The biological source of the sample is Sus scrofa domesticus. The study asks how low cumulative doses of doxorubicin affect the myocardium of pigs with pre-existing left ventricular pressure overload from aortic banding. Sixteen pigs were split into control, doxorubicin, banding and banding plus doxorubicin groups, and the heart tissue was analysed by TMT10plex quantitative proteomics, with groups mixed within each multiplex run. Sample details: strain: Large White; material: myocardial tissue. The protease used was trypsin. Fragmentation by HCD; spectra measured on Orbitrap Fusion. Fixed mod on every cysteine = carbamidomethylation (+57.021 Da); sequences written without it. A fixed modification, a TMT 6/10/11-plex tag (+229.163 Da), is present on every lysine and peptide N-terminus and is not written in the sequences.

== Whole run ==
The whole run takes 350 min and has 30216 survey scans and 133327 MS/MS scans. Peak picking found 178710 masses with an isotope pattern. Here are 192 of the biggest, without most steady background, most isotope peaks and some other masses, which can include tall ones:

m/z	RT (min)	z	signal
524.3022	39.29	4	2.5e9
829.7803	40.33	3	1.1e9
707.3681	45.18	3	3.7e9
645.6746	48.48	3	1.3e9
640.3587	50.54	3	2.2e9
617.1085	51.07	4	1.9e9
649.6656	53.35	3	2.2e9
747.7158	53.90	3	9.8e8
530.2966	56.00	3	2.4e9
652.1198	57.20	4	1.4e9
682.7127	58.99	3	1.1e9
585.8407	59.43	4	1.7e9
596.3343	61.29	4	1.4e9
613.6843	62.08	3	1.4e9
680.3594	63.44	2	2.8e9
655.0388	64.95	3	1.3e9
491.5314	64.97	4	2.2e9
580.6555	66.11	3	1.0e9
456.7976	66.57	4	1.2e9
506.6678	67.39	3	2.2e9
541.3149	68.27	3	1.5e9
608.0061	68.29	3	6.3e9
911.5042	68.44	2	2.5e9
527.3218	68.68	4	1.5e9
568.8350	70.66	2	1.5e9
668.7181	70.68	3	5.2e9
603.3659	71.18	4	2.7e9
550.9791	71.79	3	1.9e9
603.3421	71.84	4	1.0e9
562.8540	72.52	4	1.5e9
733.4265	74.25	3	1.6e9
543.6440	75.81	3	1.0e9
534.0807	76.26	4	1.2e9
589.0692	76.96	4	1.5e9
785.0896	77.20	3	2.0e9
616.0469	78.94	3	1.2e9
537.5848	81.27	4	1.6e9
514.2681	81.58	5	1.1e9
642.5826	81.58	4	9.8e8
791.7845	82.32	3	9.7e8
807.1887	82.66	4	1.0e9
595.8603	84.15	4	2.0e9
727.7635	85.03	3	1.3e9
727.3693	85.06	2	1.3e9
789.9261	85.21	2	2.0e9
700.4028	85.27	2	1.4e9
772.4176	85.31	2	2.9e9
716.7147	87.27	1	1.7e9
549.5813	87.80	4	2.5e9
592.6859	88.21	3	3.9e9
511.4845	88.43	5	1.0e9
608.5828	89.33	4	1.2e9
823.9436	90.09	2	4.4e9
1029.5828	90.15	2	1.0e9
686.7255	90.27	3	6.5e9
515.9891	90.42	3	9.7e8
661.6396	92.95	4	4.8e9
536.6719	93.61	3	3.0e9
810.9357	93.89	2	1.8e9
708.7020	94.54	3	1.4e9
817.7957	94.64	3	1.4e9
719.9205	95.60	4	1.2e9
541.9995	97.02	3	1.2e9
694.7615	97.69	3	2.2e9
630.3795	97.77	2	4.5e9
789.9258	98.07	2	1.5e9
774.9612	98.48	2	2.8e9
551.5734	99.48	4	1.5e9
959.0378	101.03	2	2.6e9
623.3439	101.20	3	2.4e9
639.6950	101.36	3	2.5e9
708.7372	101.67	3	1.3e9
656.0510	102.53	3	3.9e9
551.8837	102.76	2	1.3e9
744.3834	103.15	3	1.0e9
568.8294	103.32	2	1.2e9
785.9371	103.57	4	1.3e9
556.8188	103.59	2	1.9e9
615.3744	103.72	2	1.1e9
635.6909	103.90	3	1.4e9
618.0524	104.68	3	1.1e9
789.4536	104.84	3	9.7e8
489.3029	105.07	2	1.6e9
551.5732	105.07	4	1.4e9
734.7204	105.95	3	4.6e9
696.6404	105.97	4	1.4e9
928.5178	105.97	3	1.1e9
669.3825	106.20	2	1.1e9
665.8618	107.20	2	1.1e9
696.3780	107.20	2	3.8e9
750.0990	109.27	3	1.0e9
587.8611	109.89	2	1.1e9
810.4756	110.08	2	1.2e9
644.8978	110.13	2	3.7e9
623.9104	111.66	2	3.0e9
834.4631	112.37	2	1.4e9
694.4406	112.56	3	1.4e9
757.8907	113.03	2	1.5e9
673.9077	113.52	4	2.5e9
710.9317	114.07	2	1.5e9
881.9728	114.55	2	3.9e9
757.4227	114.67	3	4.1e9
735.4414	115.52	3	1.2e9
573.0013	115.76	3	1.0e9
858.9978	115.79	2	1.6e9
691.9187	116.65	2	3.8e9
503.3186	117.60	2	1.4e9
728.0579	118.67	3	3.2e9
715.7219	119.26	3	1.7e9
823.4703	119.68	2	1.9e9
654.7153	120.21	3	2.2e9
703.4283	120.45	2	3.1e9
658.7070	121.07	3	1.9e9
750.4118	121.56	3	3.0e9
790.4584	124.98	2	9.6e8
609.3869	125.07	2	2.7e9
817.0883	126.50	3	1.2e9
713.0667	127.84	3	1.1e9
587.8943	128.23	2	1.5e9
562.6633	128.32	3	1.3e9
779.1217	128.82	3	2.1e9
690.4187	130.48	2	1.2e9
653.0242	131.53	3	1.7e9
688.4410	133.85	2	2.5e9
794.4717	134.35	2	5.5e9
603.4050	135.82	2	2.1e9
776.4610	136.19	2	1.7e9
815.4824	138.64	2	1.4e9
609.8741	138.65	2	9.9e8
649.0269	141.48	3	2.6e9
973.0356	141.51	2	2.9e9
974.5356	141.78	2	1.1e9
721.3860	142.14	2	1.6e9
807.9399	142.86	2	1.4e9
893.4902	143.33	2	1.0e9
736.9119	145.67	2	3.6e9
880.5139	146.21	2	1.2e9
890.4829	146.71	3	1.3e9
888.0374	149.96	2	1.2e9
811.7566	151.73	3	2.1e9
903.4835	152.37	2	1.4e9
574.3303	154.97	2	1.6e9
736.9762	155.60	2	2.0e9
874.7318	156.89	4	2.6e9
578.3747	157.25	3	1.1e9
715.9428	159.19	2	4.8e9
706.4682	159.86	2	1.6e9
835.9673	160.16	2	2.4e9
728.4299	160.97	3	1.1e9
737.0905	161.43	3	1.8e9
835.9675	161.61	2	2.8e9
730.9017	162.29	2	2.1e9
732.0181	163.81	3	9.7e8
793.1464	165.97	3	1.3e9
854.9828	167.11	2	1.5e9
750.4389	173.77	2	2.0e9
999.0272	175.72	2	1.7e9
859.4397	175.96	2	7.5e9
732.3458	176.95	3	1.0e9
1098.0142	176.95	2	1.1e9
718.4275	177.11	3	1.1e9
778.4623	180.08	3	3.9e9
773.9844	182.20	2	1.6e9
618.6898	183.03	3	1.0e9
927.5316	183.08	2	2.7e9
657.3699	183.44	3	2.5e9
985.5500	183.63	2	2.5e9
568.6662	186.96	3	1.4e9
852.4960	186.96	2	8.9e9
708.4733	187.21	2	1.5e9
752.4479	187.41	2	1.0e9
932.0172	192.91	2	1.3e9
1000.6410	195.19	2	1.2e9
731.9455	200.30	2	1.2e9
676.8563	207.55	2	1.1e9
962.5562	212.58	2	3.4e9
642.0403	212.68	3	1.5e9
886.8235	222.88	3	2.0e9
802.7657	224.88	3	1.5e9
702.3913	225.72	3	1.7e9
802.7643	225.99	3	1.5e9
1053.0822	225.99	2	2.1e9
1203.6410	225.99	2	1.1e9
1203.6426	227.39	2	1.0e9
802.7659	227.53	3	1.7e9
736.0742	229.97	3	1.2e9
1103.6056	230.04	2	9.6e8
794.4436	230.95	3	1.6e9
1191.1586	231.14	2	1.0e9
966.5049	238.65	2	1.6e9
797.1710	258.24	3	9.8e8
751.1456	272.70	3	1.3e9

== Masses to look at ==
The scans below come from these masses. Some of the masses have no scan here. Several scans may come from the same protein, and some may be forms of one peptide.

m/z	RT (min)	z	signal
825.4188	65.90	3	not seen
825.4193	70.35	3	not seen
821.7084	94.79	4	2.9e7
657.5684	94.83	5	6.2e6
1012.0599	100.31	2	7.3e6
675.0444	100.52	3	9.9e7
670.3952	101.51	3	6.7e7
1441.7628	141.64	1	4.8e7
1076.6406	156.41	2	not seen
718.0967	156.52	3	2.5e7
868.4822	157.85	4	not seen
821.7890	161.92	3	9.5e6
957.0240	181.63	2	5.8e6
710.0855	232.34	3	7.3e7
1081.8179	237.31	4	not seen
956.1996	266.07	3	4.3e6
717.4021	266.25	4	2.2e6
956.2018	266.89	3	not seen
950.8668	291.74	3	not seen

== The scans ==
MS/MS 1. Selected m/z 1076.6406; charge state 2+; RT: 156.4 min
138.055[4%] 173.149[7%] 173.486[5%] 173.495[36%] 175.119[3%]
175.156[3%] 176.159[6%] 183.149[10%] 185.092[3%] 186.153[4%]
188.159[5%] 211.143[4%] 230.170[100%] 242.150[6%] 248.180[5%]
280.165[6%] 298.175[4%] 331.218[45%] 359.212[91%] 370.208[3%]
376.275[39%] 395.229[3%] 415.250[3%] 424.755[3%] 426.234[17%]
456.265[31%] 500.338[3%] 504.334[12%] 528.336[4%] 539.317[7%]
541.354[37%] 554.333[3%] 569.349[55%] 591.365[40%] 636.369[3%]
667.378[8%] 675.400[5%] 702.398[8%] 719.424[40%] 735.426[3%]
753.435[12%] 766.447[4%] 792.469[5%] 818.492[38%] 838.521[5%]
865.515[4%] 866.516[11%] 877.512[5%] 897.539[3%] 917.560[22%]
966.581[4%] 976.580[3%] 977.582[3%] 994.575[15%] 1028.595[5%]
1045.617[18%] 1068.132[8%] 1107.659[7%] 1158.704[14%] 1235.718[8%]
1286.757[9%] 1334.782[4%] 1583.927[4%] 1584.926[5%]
Best match: EPLPSLQLQVVQSQK, 0.99
Protein: Titin (A0A8D1CN76)
Interpreted peaks: 376.275 = y1, 504.334 = y2, 591.365 = y3, 719.424 = y4, 818.492 = y5, 917.560 = y6, 1045.617 = y7, 1158.704 = y8, 1286.757 = y9, 1583.927 = y12, 792.469 = y12^2, 897.539 = y14^2, 359.212 = b1, 456.265 = b2, 569.349 = b3, 753.435 = b5, 866.516 = b6, 994.575 = b7, 1107.659 = b8, 1235.718 = b9, 1334.782 = b10, 702.398 = y4-NH3, 1028.595 = y7-NH3, 735.426 = b5-H2O, 331.218 = a1, 541.354 = a3, 838.521 = a6, 966.581 = a7, 1068.132 = precursor-NH3^2, 183.149 = int PL-CO, 185.092 = int PS, 211.143 = int PL, 242.150 = int LQ, 280.165 = int LPS-H2O, 298.175 = int LPS, 370.208 = int QLQ, 395.229 = int PLPS, 426.234 = int PSLQ, 539.317 = int PSLQL, 636.369 = int PLPSLQ, 667.378 = int PSLQLQ, 230.170 = whole tag, 1584.926 = y12 iso1

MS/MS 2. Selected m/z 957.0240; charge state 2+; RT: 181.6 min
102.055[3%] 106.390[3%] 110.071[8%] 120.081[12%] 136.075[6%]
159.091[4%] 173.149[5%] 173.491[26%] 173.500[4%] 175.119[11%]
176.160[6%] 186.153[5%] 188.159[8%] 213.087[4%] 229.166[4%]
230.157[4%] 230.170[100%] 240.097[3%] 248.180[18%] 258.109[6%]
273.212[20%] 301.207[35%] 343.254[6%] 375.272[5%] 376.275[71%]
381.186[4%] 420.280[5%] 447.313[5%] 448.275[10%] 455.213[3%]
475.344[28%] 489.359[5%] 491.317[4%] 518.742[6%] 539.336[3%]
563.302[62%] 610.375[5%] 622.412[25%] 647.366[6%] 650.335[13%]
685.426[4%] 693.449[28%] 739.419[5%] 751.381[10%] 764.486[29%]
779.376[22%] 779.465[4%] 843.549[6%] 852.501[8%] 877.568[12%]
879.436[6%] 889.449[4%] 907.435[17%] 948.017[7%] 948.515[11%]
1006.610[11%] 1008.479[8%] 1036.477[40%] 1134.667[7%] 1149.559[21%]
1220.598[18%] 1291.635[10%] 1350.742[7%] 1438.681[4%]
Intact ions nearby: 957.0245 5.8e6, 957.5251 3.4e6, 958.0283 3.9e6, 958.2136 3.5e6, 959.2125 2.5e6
Best match: AFDSEQEIAAFVK, 0.99
Protein: Titin (A0A8D1CN76)
Interpreted peaks: 376.275 = y1, 475.344 = y2, 622.412 = y3, 693.449 = y4, 764.486 = y5, 877.568 = y6, 1006.610 = y7, 1134.667 = y8, 1350.742 = y10, 301.207 = b1, 448.275 = b2, 563.302 = b3, 650.335 = b4, 779.376 = b5, 907.435 = b6, 1036.477 = b7, 1149.559 = b8, 1220.598 = b9, 1291.635 = b10, 273.212 = a1, 420.280 = a2, 751.381 = a5, 879.436 = a6, 1008.479 = a7, 948.017 = precursor-H2O^2, 948.515 = precursor-NH3^2, 240.097 = int EQ-H2O, 258.109 = int EQ, 102.055 = immonium E, 120.081 = immonium F, 230.170 = whole tag

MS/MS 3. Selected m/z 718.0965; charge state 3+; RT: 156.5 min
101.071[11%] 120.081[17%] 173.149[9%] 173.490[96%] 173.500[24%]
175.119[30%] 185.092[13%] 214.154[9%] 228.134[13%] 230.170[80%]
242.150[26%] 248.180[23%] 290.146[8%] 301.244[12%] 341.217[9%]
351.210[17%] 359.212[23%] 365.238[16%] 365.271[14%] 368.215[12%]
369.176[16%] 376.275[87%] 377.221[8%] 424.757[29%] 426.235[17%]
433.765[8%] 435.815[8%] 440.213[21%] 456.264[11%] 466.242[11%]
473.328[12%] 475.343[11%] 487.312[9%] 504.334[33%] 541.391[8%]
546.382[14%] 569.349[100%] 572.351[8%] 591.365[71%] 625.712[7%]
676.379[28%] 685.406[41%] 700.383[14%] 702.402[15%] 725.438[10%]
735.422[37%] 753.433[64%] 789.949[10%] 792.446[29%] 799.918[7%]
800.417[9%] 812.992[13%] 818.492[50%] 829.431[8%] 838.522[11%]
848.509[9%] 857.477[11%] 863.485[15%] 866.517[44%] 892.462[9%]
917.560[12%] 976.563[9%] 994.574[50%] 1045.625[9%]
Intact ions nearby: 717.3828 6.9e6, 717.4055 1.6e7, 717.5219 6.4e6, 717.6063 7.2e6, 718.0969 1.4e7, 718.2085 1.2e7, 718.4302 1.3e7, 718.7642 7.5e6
Same neutral mass as scan 1, at another charge and at about the same time. The peaks in common include scan 1's b6, b7, y1, y2, y3, y5, y6 and y7.
Best match: EPLPSLQLQVVQSQK, 0.99
Protein: Titin (A0A8D1CN76)
Interpreted peaks: 376.275 = y1, 504.334 = y2, 591.365 = y3, 818.492 = y5, 917.560 = y6, 1045.625 = y7, 359.212 = b1, 456.264 = b2, 569.349 = b3, 753.433 = b5, 866.517 = b6, 994.574 = b7, 487.312 = y2-NH3, 702.402 = y4-NH3, 351.210 = y4-H2O^2, 735.422 = b5-H2O, 848.509 = b6-H2O, 976.563 = b7-H2O, 725.438 = a5, 838.522 = a6, 185.092 = int PS, 214.154 = int LQ-CO, 228.134 = int QV, 242.150 = int LQ, 341.217 = int LQV, 426.235 = int PSLQ, 101.071 = immonium Q, 230.170 = whole tag

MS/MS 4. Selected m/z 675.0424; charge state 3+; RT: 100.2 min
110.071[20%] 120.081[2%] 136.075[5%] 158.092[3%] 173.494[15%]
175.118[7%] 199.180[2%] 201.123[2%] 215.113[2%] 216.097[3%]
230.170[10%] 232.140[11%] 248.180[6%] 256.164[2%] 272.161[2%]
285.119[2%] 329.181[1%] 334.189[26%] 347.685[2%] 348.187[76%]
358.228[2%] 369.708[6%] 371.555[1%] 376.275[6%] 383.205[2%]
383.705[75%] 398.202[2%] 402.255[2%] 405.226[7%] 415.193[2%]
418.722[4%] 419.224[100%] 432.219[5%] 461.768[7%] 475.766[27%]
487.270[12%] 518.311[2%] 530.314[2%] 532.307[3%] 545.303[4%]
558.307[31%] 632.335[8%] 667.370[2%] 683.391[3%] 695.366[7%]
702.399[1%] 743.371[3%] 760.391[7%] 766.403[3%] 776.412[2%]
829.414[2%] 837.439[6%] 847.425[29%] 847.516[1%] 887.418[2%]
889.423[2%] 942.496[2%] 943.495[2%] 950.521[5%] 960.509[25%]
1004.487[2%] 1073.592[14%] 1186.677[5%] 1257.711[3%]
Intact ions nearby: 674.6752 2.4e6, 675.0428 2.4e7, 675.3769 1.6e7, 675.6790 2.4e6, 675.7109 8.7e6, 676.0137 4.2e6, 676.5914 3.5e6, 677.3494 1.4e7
Best match: QEAHAALILSQSLAEGR, 0.99
Protein: Titin (A0A8D1CN76)
Interpreted peaks: 175.118 = y1, 232.140 = y2, 432.219 = y4, 545.303 = y5, 632.335 = y6, 760.391 = y7, 847.425 = y8, 960.509 = y9, 1073.592 = y10, 1186.677 = y11, 1257.711 = y12, 358.228 = b1, 487.270 = b2, 558.307 = b3, 695.366 = b4, 348.187 = b4^2, 766.403 = b5, 383.705 = b5^2, 837.439 = b6, 419.224 = b6^2, 950.521 = b7, 475.766 = b7^2, 532.307 = b8^2, 158.092 = y1-NH3, 215.113 = y2-NH3, 415.193 = y4-NH3, 743.371 = y7-NH3, 829.414 = y8-H2O, 942.496 = y9-H2O, 530.314 = a3, 667.370 = a4, 201.123 = int LS, 216.097 = int SQ, 256.164 = int AAL, 272.161 = int SLA, 329.181 = int LSQ, 110.071 = immonium H, 230.170 = whole tag, 943.495 = y9-H2O iso1

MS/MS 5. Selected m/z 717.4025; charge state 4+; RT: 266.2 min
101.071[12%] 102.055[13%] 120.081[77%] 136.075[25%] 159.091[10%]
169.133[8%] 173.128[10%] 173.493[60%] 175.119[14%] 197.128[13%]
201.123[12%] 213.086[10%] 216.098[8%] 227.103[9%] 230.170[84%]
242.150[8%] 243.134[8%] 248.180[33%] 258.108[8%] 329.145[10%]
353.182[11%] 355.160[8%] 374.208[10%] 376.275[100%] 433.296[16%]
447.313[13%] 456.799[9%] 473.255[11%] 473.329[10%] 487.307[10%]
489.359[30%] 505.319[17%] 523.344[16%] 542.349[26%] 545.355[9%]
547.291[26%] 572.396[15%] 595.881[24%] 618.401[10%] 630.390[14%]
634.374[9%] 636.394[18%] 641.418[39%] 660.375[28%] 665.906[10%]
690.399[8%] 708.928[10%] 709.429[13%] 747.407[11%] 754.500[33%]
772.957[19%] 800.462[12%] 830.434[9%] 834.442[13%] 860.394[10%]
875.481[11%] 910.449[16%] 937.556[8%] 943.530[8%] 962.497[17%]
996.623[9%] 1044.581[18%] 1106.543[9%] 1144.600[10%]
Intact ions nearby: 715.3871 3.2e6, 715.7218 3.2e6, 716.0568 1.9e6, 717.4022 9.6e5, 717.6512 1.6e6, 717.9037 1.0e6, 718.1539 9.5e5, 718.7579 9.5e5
Best match: TSELSSQVTVVAEQLQSTIM[Oxidation]LK, 0.90
Protein: Titin (A0A8D1CN76)
Interpreted peaks: 376.275 = y1, 489.359 = y2, 636.394 = y3, 937.556 = y6, 547.291 = b3, 660.375 = b4, 747.407 = b5, 834.442 = b6, 962.497 = b7, 572.396 = y3-CH4SO, 1144.600 = b9-H2O, 329.145 = int AEQ, 374.208 = int IM[Oxidation]L, 101.071 = immonium Q, 102.055 = immonium E, 230.170 = whole tag

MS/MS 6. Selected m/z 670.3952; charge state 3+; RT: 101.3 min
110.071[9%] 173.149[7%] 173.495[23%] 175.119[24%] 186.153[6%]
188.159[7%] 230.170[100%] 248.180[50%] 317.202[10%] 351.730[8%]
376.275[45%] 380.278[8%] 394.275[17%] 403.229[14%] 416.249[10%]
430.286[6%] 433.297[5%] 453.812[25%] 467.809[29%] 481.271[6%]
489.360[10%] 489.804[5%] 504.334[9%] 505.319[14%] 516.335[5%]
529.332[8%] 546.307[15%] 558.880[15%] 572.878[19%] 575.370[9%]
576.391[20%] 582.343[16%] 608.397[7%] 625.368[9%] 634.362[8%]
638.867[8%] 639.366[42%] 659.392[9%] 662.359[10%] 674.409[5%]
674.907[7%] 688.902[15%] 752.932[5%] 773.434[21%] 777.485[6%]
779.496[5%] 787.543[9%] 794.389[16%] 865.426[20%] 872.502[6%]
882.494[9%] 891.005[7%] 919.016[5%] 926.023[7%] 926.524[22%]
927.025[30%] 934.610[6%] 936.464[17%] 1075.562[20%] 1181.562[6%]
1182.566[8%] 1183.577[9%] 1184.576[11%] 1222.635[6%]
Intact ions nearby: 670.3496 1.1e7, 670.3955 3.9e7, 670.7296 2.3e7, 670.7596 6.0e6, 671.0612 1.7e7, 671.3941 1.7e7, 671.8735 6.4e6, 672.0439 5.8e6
Best match: SLKFPLACEEK, 0.99
Protein: Titin (A0A8D1CN76)
Interpreted peaks: 376.275 = y1, 505.319 = y2, 634.362 = y3, 794.389 = y4, 865.426 = y5, 1075.562 = y7, 1222.635 = y8, 317.202 = b1, 430.286 = b2, 787.543 = b3, 394.275 = b3^2, 934.610 = b4, 467.809 = b4^2, 516.335 = b5^2, 572.878 = b6^2, 608.397 = b7^2, 752.932 = b9^2, 230.170 = whole tag

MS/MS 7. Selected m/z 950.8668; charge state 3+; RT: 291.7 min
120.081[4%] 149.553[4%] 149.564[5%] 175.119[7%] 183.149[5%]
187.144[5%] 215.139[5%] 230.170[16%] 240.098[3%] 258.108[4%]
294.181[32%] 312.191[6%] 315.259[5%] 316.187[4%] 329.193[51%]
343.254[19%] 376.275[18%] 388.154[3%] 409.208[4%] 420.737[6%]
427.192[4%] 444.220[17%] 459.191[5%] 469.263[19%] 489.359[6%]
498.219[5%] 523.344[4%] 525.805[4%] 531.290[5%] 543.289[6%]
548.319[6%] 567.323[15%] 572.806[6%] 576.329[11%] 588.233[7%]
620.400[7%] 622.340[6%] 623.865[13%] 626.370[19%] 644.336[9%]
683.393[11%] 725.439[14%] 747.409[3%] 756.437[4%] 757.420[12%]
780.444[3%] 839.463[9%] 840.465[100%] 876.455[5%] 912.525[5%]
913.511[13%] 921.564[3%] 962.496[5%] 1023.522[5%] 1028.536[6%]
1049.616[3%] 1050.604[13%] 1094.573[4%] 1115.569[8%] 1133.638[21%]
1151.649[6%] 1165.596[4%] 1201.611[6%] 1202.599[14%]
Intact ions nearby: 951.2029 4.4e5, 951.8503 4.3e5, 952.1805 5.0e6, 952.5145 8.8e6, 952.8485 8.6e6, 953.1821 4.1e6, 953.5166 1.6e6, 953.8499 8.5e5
Relative to scan 5, the neutral mass is about 16.00 Da lighter. Shared peaks include that scan's b5, b7, y1 and y2. Shifted by that mass: scan 5's y3 to 620.400, y6 to 921.564.
Best match: TSELSSQVTVVAEQLQSTIMLK, 0.90
Protein: Titin (A0A8D1CN76)
Interpreted peaks: 376.275 = y1, 489.359 = y2, 620.400 = y3, 921.564 = y6, 1049.616 = y7, 747.409 = b5, 962.496 = b7, 230.170 = whole tag

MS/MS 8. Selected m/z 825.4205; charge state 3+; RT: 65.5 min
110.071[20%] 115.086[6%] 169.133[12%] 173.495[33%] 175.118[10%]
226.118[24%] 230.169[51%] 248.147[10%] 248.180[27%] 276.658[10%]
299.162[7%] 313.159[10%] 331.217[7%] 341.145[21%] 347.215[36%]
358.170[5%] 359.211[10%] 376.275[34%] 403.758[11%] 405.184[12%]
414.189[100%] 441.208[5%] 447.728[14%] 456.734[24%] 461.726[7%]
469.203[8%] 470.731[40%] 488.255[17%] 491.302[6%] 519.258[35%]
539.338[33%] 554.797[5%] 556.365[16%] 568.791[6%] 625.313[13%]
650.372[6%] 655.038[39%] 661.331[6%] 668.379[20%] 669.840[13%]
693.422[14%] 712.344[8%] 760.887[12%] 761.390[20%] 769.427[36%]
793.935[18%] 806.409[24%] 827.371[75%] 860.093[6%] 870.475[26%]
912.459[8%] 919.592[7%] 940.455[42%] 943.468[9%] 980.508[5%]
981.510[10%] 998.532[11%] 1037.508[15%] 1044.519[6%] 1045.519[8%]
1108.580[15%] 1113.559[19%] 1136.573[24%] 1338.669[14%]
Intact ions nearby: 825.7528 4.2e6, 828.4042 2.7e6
Best match: EEHSDLPVPQN[Deamidated]QTTEYK, 0.98
Protein: Titin (A0A8D1CN76)
Interpreted peaks: 376.275 = y1, 539.338 = y2, 668.379 = y3, 769.427 = y4, 870.475 = y5, 998.532 = y6, 1113.559 = y7, 1338.669 = y9, 669.840 = y9^2, 359.211 = b1, 488.255 = b2, 625.313 = b3, 313.159 = b3^2, 712.344 = b4, 827.371 = b5, 414.189 = b5^2, 940.455 = b6, 470.731 = b6^2, 1037.508 = b7, 519.258 = b7^2, 1136.573 = b8, 568.791 = b8^2, 650.372 = y3-H2O, 981.510 = y6-NH3, 661.331 = y9-NH3^2, 405.184 = b5-H2O^2, 461.726 = b6-H2O^2, 331.217 = a1, 912.459 = a6, 1108.580 = a8, 226.118 = int PQ, 341.145 = int PQN[Deamidated], 469.203 = int PQN[Deamidated]Q, 110.071 = immonium H, 230.169 = whole tag

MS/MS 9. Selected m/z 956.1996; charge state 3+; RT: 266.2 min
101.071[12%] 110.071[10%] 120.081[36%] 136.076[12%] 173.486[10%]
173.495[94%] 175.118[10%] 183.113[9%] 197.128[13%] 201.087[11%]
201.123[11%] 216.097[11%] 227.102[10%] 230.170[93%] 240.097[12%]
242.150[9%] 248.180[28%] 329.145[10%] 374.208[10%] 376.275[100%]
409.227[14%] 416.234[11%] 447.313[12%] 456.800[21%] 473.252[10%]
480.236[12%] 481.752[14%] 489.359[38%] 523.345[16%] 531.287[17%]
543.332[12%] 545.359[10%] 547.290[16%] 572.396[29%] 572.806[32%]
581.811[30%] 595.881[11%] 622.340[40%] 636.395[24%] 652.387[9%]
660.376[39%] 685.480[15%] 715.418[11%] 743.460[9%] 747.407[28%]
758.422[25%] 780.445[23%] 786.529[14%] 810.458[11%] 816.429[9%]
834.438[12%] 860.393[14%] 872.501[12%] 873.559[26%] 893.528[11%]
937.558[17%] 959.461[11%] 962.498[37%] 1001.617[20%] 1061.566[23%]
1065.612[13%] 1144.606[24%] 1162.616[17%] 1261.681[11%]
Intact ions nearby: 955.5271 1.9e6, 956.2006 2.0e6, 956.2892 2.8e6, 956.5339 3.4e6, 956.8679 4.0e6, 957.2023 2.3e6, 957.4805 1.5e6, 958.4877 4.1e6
Same neutral mass as scan 5, in a different charge state and at about the same time. Shared peaks include that scan's b4, b5, b6, b7, y1, y2, y3 and y6.
Best match: TSELSSQVTVVAEQLQSTIM[Oxidation]LK, 0.99
Protein: Titin (A0A8D1CN76)
Interpreted peaks: 376.275 = y1, 489.359 = y2, 636.395 = y3, 937.558 = y6, 1065.612 = y7, 547.290 = b3, 660.376 = b4, 747.407 = b5, 834.438 = b6, 962.498 = b7, 1061.566 = b8, 1162.616 = b9, 1261.681 = b10, 572.396 = y3-CH4SO, 685.480 = y4-CH4SO, 786.529 = y5-CH4SO, 873.559 = y6-CH4SO, 1001.617 = y7-CH4SO, 816.429 = b6-H2O, 1144.606 = b9-H2O, 329.145 = int AEQ, 374.208 = int IM[Oxidation]L, 101.071 = immonium Q, 230.170 = whole tag

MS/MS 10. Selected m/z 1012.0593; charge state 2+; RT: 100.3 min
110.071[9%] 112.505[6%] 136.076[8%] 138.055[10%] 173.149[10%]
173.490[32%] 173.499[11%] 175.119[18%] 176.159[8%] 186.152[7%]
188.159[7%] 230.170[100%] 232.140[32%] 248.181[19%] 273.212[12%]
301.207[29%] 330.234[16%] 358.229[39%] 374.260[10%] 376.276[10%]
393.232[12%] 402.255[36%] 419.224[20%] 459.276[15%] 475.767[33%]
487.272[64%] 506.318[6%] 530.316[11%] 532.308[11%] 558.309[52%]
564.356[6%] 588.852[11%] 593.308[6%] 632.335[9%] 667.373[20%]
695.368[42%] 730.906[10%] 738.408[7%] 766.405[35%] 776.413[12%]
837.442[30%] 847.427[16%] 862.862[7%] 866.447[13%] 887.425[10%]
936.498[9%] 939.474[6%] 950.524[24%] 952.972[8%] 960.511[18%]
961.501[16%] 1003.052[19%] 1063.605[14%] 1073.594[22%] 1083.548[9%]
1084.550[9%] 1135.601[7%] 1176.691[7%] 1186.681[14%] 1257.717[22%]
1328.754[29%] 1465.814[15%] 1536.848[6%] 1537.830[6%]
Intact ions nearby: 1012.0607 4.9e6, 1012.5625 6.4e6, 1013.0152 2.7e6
The same neutral mass as scan 4, in a different charge state and at about the same time. Recurring here: that scan's y1, y2, y6, y8, y9, y10, y11 and y12.
Best match: QEAHAALILSQSLAEGR, 0.99
Protein: Titin (A0A8D1CN76)
Interpreted peaks: 175.119 = y1, 232.140 = y2, 632.335 = y6, 847.427 = y8, 960.511 = y9, 1073.594 = y10, 1186.681 = y11, 1257.717 = y12, 1328.754 = y13, 1465.814 = y14, 1536.848 = y15, 358.229 = b1, 487.272 = b2, 558.309 = b3, 695.368 = b4, 766.405 = b5, 837.442 = b6, 950.524 = b7, 1063.605 = b8, 532.308 = b8^2, 1176.691 = b9, 588.852 = b9^2, 730.906 = b12-H2O^2, 330.234 = a1, 459.276 = a2, 530.316 = a3, 667.373 = a4, 738.408 = a5, 1003.052 = precursor-H2O^2, 110.071 = immonium H, 230.170 = whole tag

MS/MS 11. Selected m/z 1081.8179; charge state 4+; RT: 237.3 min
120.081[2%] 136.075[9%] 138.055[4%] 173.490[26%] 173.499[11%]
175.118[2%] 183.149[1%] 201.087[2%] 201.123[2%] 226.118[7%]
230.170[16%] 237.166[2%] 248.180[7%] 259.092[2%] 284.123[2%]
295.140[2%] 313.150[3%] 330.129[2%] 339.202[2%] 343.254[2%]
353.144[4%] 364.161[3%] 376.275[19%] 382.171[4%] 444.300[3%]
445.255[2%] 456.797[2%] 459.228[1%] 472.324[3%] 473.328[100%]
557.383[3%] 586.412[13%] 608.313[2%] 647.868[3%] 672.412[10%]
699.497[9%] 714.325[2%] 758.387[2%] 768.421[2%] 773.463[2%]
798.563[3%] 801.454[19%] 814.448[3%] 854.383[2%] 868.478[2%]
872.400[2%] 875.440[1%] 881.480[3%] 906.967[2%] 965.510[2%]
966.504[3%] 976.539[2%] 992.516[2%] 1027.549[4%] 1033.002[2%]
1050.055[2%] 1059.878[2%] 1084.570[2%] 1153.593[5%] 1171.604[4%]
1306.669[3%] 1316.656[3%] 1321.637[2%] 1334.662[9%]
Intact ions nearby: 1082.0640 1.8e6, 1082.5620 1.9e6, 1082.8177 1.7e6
Best match: TLLDEPEGSYPQSSIEETPPHLYPTSVAEEVLLPK, 0.90
Protein: Titin (A0A8D1CN76)
Interpreted peaks: 376.275 = y1, 473.328 = y2, 237.166 = y2^2, 586.412 = y3, 699.497 = y4, 798.563 = y5, 444.300 = b2, 557.383 = b3, 672.412 = b4, 801.454 = b5, 1027.549 = b7, 1084.570 = b8, 1171.604 = b9, 1334.662 = b10, 1153.593 = b9-H2O, 1316.656 = b10-H2O, 773.463 = a5, 1306.669 = a10, 201.087 = int AE, 201.123 = int SI, 226.118 = int PQ, 259.092 = int EE, 284.123 = int PEG, 295.140 = int PQS-H2O, 313.150 = int PQS, 330.129 = int AEE, 445.255 = int PPHL, 608.313 = int PPHLY, 136.075 = immonium Y, 230.170 = whole tag

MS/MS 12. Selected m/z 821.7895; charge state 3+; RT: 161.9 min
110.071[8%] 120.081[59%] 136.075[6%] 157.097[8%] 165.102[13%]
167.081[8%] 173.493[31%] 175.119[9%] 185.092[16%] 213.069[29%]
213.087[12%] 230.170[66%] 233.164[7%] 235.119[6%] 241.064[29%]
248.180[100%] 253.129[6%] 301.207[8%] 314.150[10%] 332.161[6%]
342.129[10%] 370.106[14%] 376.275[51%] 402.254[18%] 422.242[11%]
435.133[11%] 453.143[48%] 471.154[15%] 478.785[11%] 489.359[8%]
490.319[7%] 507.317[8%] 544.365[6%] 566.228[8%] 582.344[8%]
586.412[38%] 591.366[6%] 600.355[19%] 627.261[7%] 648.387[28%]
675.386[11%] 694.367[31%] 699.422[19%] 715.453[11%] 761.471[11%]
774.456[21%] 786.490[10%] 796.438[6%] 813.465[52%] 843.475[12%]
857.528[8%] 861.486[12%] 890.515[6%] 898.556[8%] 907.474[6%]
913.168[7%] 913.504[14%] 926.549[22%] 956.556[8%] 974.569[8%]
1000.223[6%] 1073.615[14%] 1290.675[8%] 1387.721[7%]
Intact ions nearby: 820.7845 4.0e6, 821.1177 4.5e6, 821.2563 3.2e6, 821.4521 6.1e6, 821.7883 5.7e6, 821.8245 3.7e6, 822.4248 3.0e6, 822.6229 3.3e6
Best match: ISSSAVSIEESSSLAAEPLK, 0.99
Protein: Titin (A0A8D1CN76)
Interpreted peaks: 376.275 = y1, 489.359 = y2, 586.412 = y3, 715.453 = y4, 786.490 = y5, 857.528 = y6, 675.386 = b5, 774.456 = b6, 861.486 = b7, 974.569 = b8, 843.475 = b7-H2O, 956.556 = b8-H2O, 230.170 = whole tag
Probable second peptide in the scan: ATPTVNLFPPSSEELGTNK (3+), giving 402.254 = b2, 490.319 = y2, 591.366 = y3, 600.355 = b4, 648.387 = y4, 699.422 = b5, 761.471 = y5, 813.465 = b6, 890.515 = y6, 926.549 = b7, 1073.615 = b8, 1290.675 = y10, 1387.721 = y11

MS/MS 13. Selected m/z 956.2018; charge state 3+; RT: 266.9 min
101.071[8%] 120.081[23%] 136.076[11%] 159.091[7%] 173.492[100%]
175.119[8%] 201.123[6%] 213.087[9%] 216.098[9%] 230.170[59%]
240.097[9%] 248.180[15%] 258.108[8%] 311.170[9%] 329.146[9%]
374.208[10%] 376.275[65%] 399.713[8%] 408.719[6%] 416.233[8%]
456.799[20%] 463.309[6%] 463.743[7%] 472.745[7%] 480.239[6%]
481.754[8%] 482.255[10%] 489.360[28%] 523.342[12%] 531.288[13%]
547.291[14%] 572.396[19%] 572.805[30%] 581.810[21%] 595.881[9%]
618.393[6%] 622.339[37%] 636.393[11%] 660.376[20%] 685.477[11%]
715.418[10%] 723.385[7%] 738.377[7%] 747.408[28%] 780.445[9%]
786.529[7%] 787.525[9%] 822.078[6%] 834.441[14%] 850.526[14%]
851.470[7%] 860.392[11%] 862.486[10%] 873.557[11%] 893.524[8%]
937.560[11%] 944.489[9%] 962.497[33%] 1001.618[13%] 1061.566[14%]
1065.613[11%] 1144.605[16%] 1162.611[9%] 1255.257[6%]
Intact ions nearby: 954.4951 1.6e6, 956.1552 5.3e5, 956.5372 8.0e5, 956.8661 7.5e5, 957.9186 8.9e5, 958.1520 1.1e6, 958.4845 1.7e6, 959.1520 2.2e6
Same neutral mass as scan 5, in a different charge state. Shared peaks include that scan's b4, b5, b6, b7, y1, y2, y3 and y6.
Best match: TSELSSQVTVVAEQLQSTIM[Oxidation]LK, 0.99
Protein: Titin (A0A8D1CN76)
Interpreted peaks: 376.275 = y1, 489.360 = y2, 636.393 = y3, 850.526 = y5, 937.560 = y6, 1065.613 = y7, 547.291 = b3, 660.376 = b4, 747.408 = b5, 834.441 = b6, 962.497 = b7, 1061.566 = b8, 1162.611 = b9, 572.396 = y3-CH4SO, 685.477 = y4-CH4SO, 786.529 = y5-CH4SO, 873.557 = y6-CH4SO, 1001.618 = y7-CH4SO, 944.489 = b7-H2O, 1144.605 = b9-H2O, 329.146 = int AEQ, 374.208 = int IM[Oxidation]L, 101.071 = immonium Q, 230.170 = whole tag

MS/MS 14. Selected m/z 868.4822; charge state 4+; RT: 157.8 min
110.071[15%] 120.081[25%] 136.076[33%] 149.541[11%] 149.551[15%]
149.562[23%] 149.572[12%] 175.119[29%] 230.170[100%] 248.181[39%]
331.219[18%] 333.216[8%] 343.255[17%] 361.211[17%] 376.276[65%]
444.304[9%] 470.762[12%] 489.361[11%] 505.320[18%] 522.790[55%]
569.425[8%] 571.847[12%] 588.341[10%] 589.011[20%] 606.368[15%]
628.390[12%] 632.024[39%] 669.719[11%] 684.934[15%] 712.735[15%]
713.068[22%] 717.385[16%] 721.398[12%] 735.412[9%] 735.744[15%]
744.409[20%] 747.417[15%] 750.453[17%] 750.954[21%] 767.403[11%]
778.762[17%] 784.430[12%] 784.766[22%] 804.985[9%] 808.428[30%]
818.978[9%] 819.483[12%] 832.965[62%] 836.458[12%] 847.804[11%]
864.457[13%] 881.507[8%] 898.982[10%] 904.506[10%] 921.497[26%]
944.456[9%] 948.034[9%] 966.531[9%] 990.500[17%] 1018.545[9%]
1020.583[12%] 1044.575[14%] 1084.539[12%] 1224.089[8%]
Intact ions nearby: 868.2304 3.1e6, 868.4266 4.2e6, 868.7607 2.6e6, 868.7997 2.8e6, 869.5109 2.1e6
Best match: TLPKEDILMHQELESQVVLSDTEK with an M+1 precursor, 0.95
Protein: Titin (A0A8D1CN76)
Interpreted peaks: 376.276 = y1, 505.320 = y2, 606.368 = y3, 721.398 = y4, 808.428 = y5, 1020.583 = y7, 331.219 = b1, 444.304 = b2, 571.847 = b6^2, 628.390 = b7^2, 684.934 = b8^2, 750.453 = b9^2, 818.978 = b10^2, 589.011 = b11^3, 632.024 = b12^3, 669.719 = b13^3, 712.735 = b14^3, 784.430 = b16^3, 110.071 = immonium H, 230.170 = whole tag, 713.068 = b14^3 iso1, 750.954 = b9^2 iso1, 784.766 = b16^3 iso1, 819.483 = b10^2 iso1

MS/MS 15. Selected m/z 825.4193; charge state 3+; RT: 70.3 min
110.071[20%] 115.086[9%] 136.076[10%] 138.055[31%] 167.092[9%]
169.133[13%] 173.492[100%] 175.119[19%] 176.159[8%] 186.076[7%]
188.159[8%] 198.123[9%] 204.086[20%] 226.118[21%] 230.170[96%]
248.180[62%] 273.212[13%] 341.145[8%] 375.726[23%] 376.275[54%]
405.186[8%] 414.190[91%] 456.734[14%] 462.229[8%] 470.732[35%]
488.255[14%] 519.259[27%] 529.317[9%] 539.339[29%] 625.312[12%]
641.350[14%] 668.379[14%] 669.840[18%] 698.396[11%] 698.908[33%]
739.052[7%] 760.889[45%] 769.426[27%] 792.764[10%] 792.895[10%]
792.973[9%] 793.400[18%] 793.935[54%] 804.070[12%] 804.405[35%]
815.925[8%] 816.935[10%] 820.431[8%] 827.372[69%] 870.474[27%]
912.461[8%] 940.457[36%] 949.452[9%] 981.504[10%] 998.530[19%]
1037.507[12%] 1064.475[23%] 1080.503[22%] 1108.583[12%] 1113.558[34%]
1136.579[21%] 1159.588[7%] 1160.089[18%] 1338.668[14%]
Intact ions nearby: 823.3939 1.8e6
Same precursor as scan 8, but 5 min later. Recurring here: that scan's y2, y3, y4, y5, y6, y7, y9 and y9^2.
Best match: EEHSDLPVPQN[Deamidated]QTTEYK, 0.95
Protein: Titin (A0A8D1CN76)
Interpreted peaks: 376.275 = y1, 539.339 = y2, 668.379 = y3, 769.426 = y4, 870.474 = y5, 998.530 = y6, 1113.558 = y7, 1338.668 = y9, 669.840 = y9^2, 488.255 = b2, 625.312 = b3, 827.372 = b5, 414.190 = b5^2, 940.457 = b6, 470.732 = b6^2, 1037.507 = b7, 519.259 = b7^2, 1136.579 = b8, 981.504 = y6-NH3, 815.925 = y12-NH3^2, 405.186 = b5-H2O^2, 912.461 = a6, 1108.583 = a8, 198.123 = int PQ-CO, 226.118 = int PQ, 341.145 = int PQN[Deamidated], 110.071 = immonium H, 136.076 = immonium Y, 230.170 = whole tag

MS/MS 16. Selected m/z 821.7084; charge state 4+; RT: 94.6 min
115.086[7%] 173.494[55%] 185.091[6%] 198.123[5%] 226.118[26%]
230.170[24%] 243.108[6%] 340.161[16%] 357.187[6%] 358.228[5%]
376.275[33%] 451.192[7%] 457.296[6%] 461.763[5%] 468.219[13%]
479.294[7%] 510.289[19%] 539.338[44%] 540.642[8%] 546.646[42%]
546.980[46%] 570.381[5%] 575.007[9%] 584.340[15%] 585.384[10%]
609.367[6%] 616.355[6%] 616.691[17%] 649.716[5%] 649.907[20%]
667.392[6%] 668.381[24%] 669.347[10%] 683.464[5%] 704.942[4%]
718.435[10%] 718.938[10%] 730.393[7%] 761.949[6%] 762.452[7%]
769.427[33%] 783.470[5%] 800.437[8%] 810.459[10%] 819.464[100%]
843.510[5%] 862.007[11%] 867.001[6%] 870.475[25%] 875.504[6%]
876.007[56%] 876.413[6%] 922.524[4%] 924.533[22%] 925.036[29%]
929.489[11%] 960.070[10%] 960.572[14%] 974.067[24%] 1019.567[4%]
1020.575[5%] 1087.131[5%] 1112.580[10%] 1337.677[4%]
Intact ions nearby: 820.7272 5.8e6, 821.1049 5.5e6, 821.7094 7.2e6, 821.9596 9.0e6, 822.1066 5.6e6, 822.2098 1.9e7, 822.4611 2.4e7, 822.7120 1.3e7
Against scan 8, this peptide measures about 809.56 Da heavier. The peaks in common include scan 8's y1, y2, y3, y4 and y5.
Best match: QVLLKEEHSDLPVPQNQTTEYK, 0.99
Protein: Titin (A0A8D1CN76)
Interpreted peaks: 376.275 = y1, 539.338 = y2, 668.381 = y3, 769.427 = y4, 870.475 = y5, 1112.580 = y7, 1337.677 = y9, 669.347 = y9^2, 358.228 = b1, 457.296 = b2, 570.381 = b3, 683.464 = b4, 585.384 = b6^2, 649.907 = b7^2, 718.435 = b8^2, 479.294 = b8^3, 761.949 = b9^2, 819.464 = b10^2, 546.646 = b10^3, 876.007 = b11^2, 584.340 = b11^3, 924.533 = b12^2, 616.691 = b12^3, 974.067 = b13^2, 649.716 = b13^3, 810.459 = b10-H2O^2, 867.001 = b11-H2O^2, 198.123 = int PQ-CO, 226.118 = int PQ, 243.108 = int QN, 340.161 = int PQN, 468.219 = int PQNQ, 230.170 = whole tag, 546.980 = b10^3 iso1, 718.938 = b8^2 iso1, 762.452 = b9^2 iso1, 925.036 = b12^2 iso1
Probable second peptide in the scan: VSAENAAGLSEPSPPSAYQK (3+), giving 667.392 = y3, 730.393 = b5, 929.489 = b8, 1019.567 = y7

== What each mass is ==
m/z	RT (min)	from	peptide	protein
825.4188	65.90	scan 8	EEHSDLPVPQN[Deamidated]QTTEYK	Titin (A0A8D1CN76)
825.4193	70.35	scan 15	EEHSDLPVPQN[Deamidated]QTTEYK	Titin (A0A8D1CN76)
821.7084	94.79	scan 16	QVLLKEEHSDLPVPQNQTTEYK	Titin (A0A8D1CN76)
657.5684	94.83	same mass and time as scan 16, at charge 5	QVLLKEEHSDLPVPQNQTTEYK	Titin (A0A8D1CN76)
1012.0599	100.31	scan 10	QEAHAALILSQSLAEGR	Titin (A0A8D1CN76)
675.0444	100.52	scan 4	QEAHAALILSQSLAEGR	Titin (A0A8D1CN76)
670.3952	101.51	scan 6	SLKFPLACEEK	Titin (A0A8D1CN76)
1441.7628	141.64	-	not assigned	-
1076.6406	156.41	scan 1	EPLPSLQLQVVQSQK	Titin (A0A8D1CN76)
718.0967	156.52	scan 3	EPLPSLQLQVVQSQK	Titin (A0A8D1CN76)
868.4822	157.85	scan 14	TLPKEDILMHQELESQVVLSDTEK with an M+1 precursor	Titin (A0A8D1CN76)
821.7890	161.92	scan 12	ISSSAVSIEESSSLAAEPLK	Titin (A0A8D1CN76)
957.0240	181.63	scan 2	AFDSEQEIAAFVK	Titin (A0A8D1CN76)
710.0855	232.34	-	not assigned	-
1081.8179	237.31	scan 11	TLLDEPEGSYPQSSIEETPPHLYPTSVAEEVLLPK	Titin (A0A8D1CN76)
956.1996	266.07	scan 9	TSELSSQVTVVAEQLQSTIM[Oxidation]LK	Titin (A0A8D1CN76)
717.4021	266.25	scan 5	TSELSSQVTVVAEQLQSTIM[Oxidation]LK	Titin (A0A8D1CN76)
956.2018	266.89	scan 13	TSELSSQVTVVAEQLQSTIM[Oxidation]LK	Titin (A0A8D1CN76)
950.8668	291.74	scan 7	TSELSSQVTVVAEQLQSTIMLK	Titin (A0A8D1CN76)

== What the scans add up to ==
- Scans 1, 2, 3, 4, 5, 6, 7, 8, 9, 10, 11, 12, 13, 14, 15 and 16: 10 peptides of Titin (A0A8D1CN76). These scans cover residues 3807-3819, 3843-3864, 3890-3983, 4001-4017 and 4066-4098 of its 27023 residues.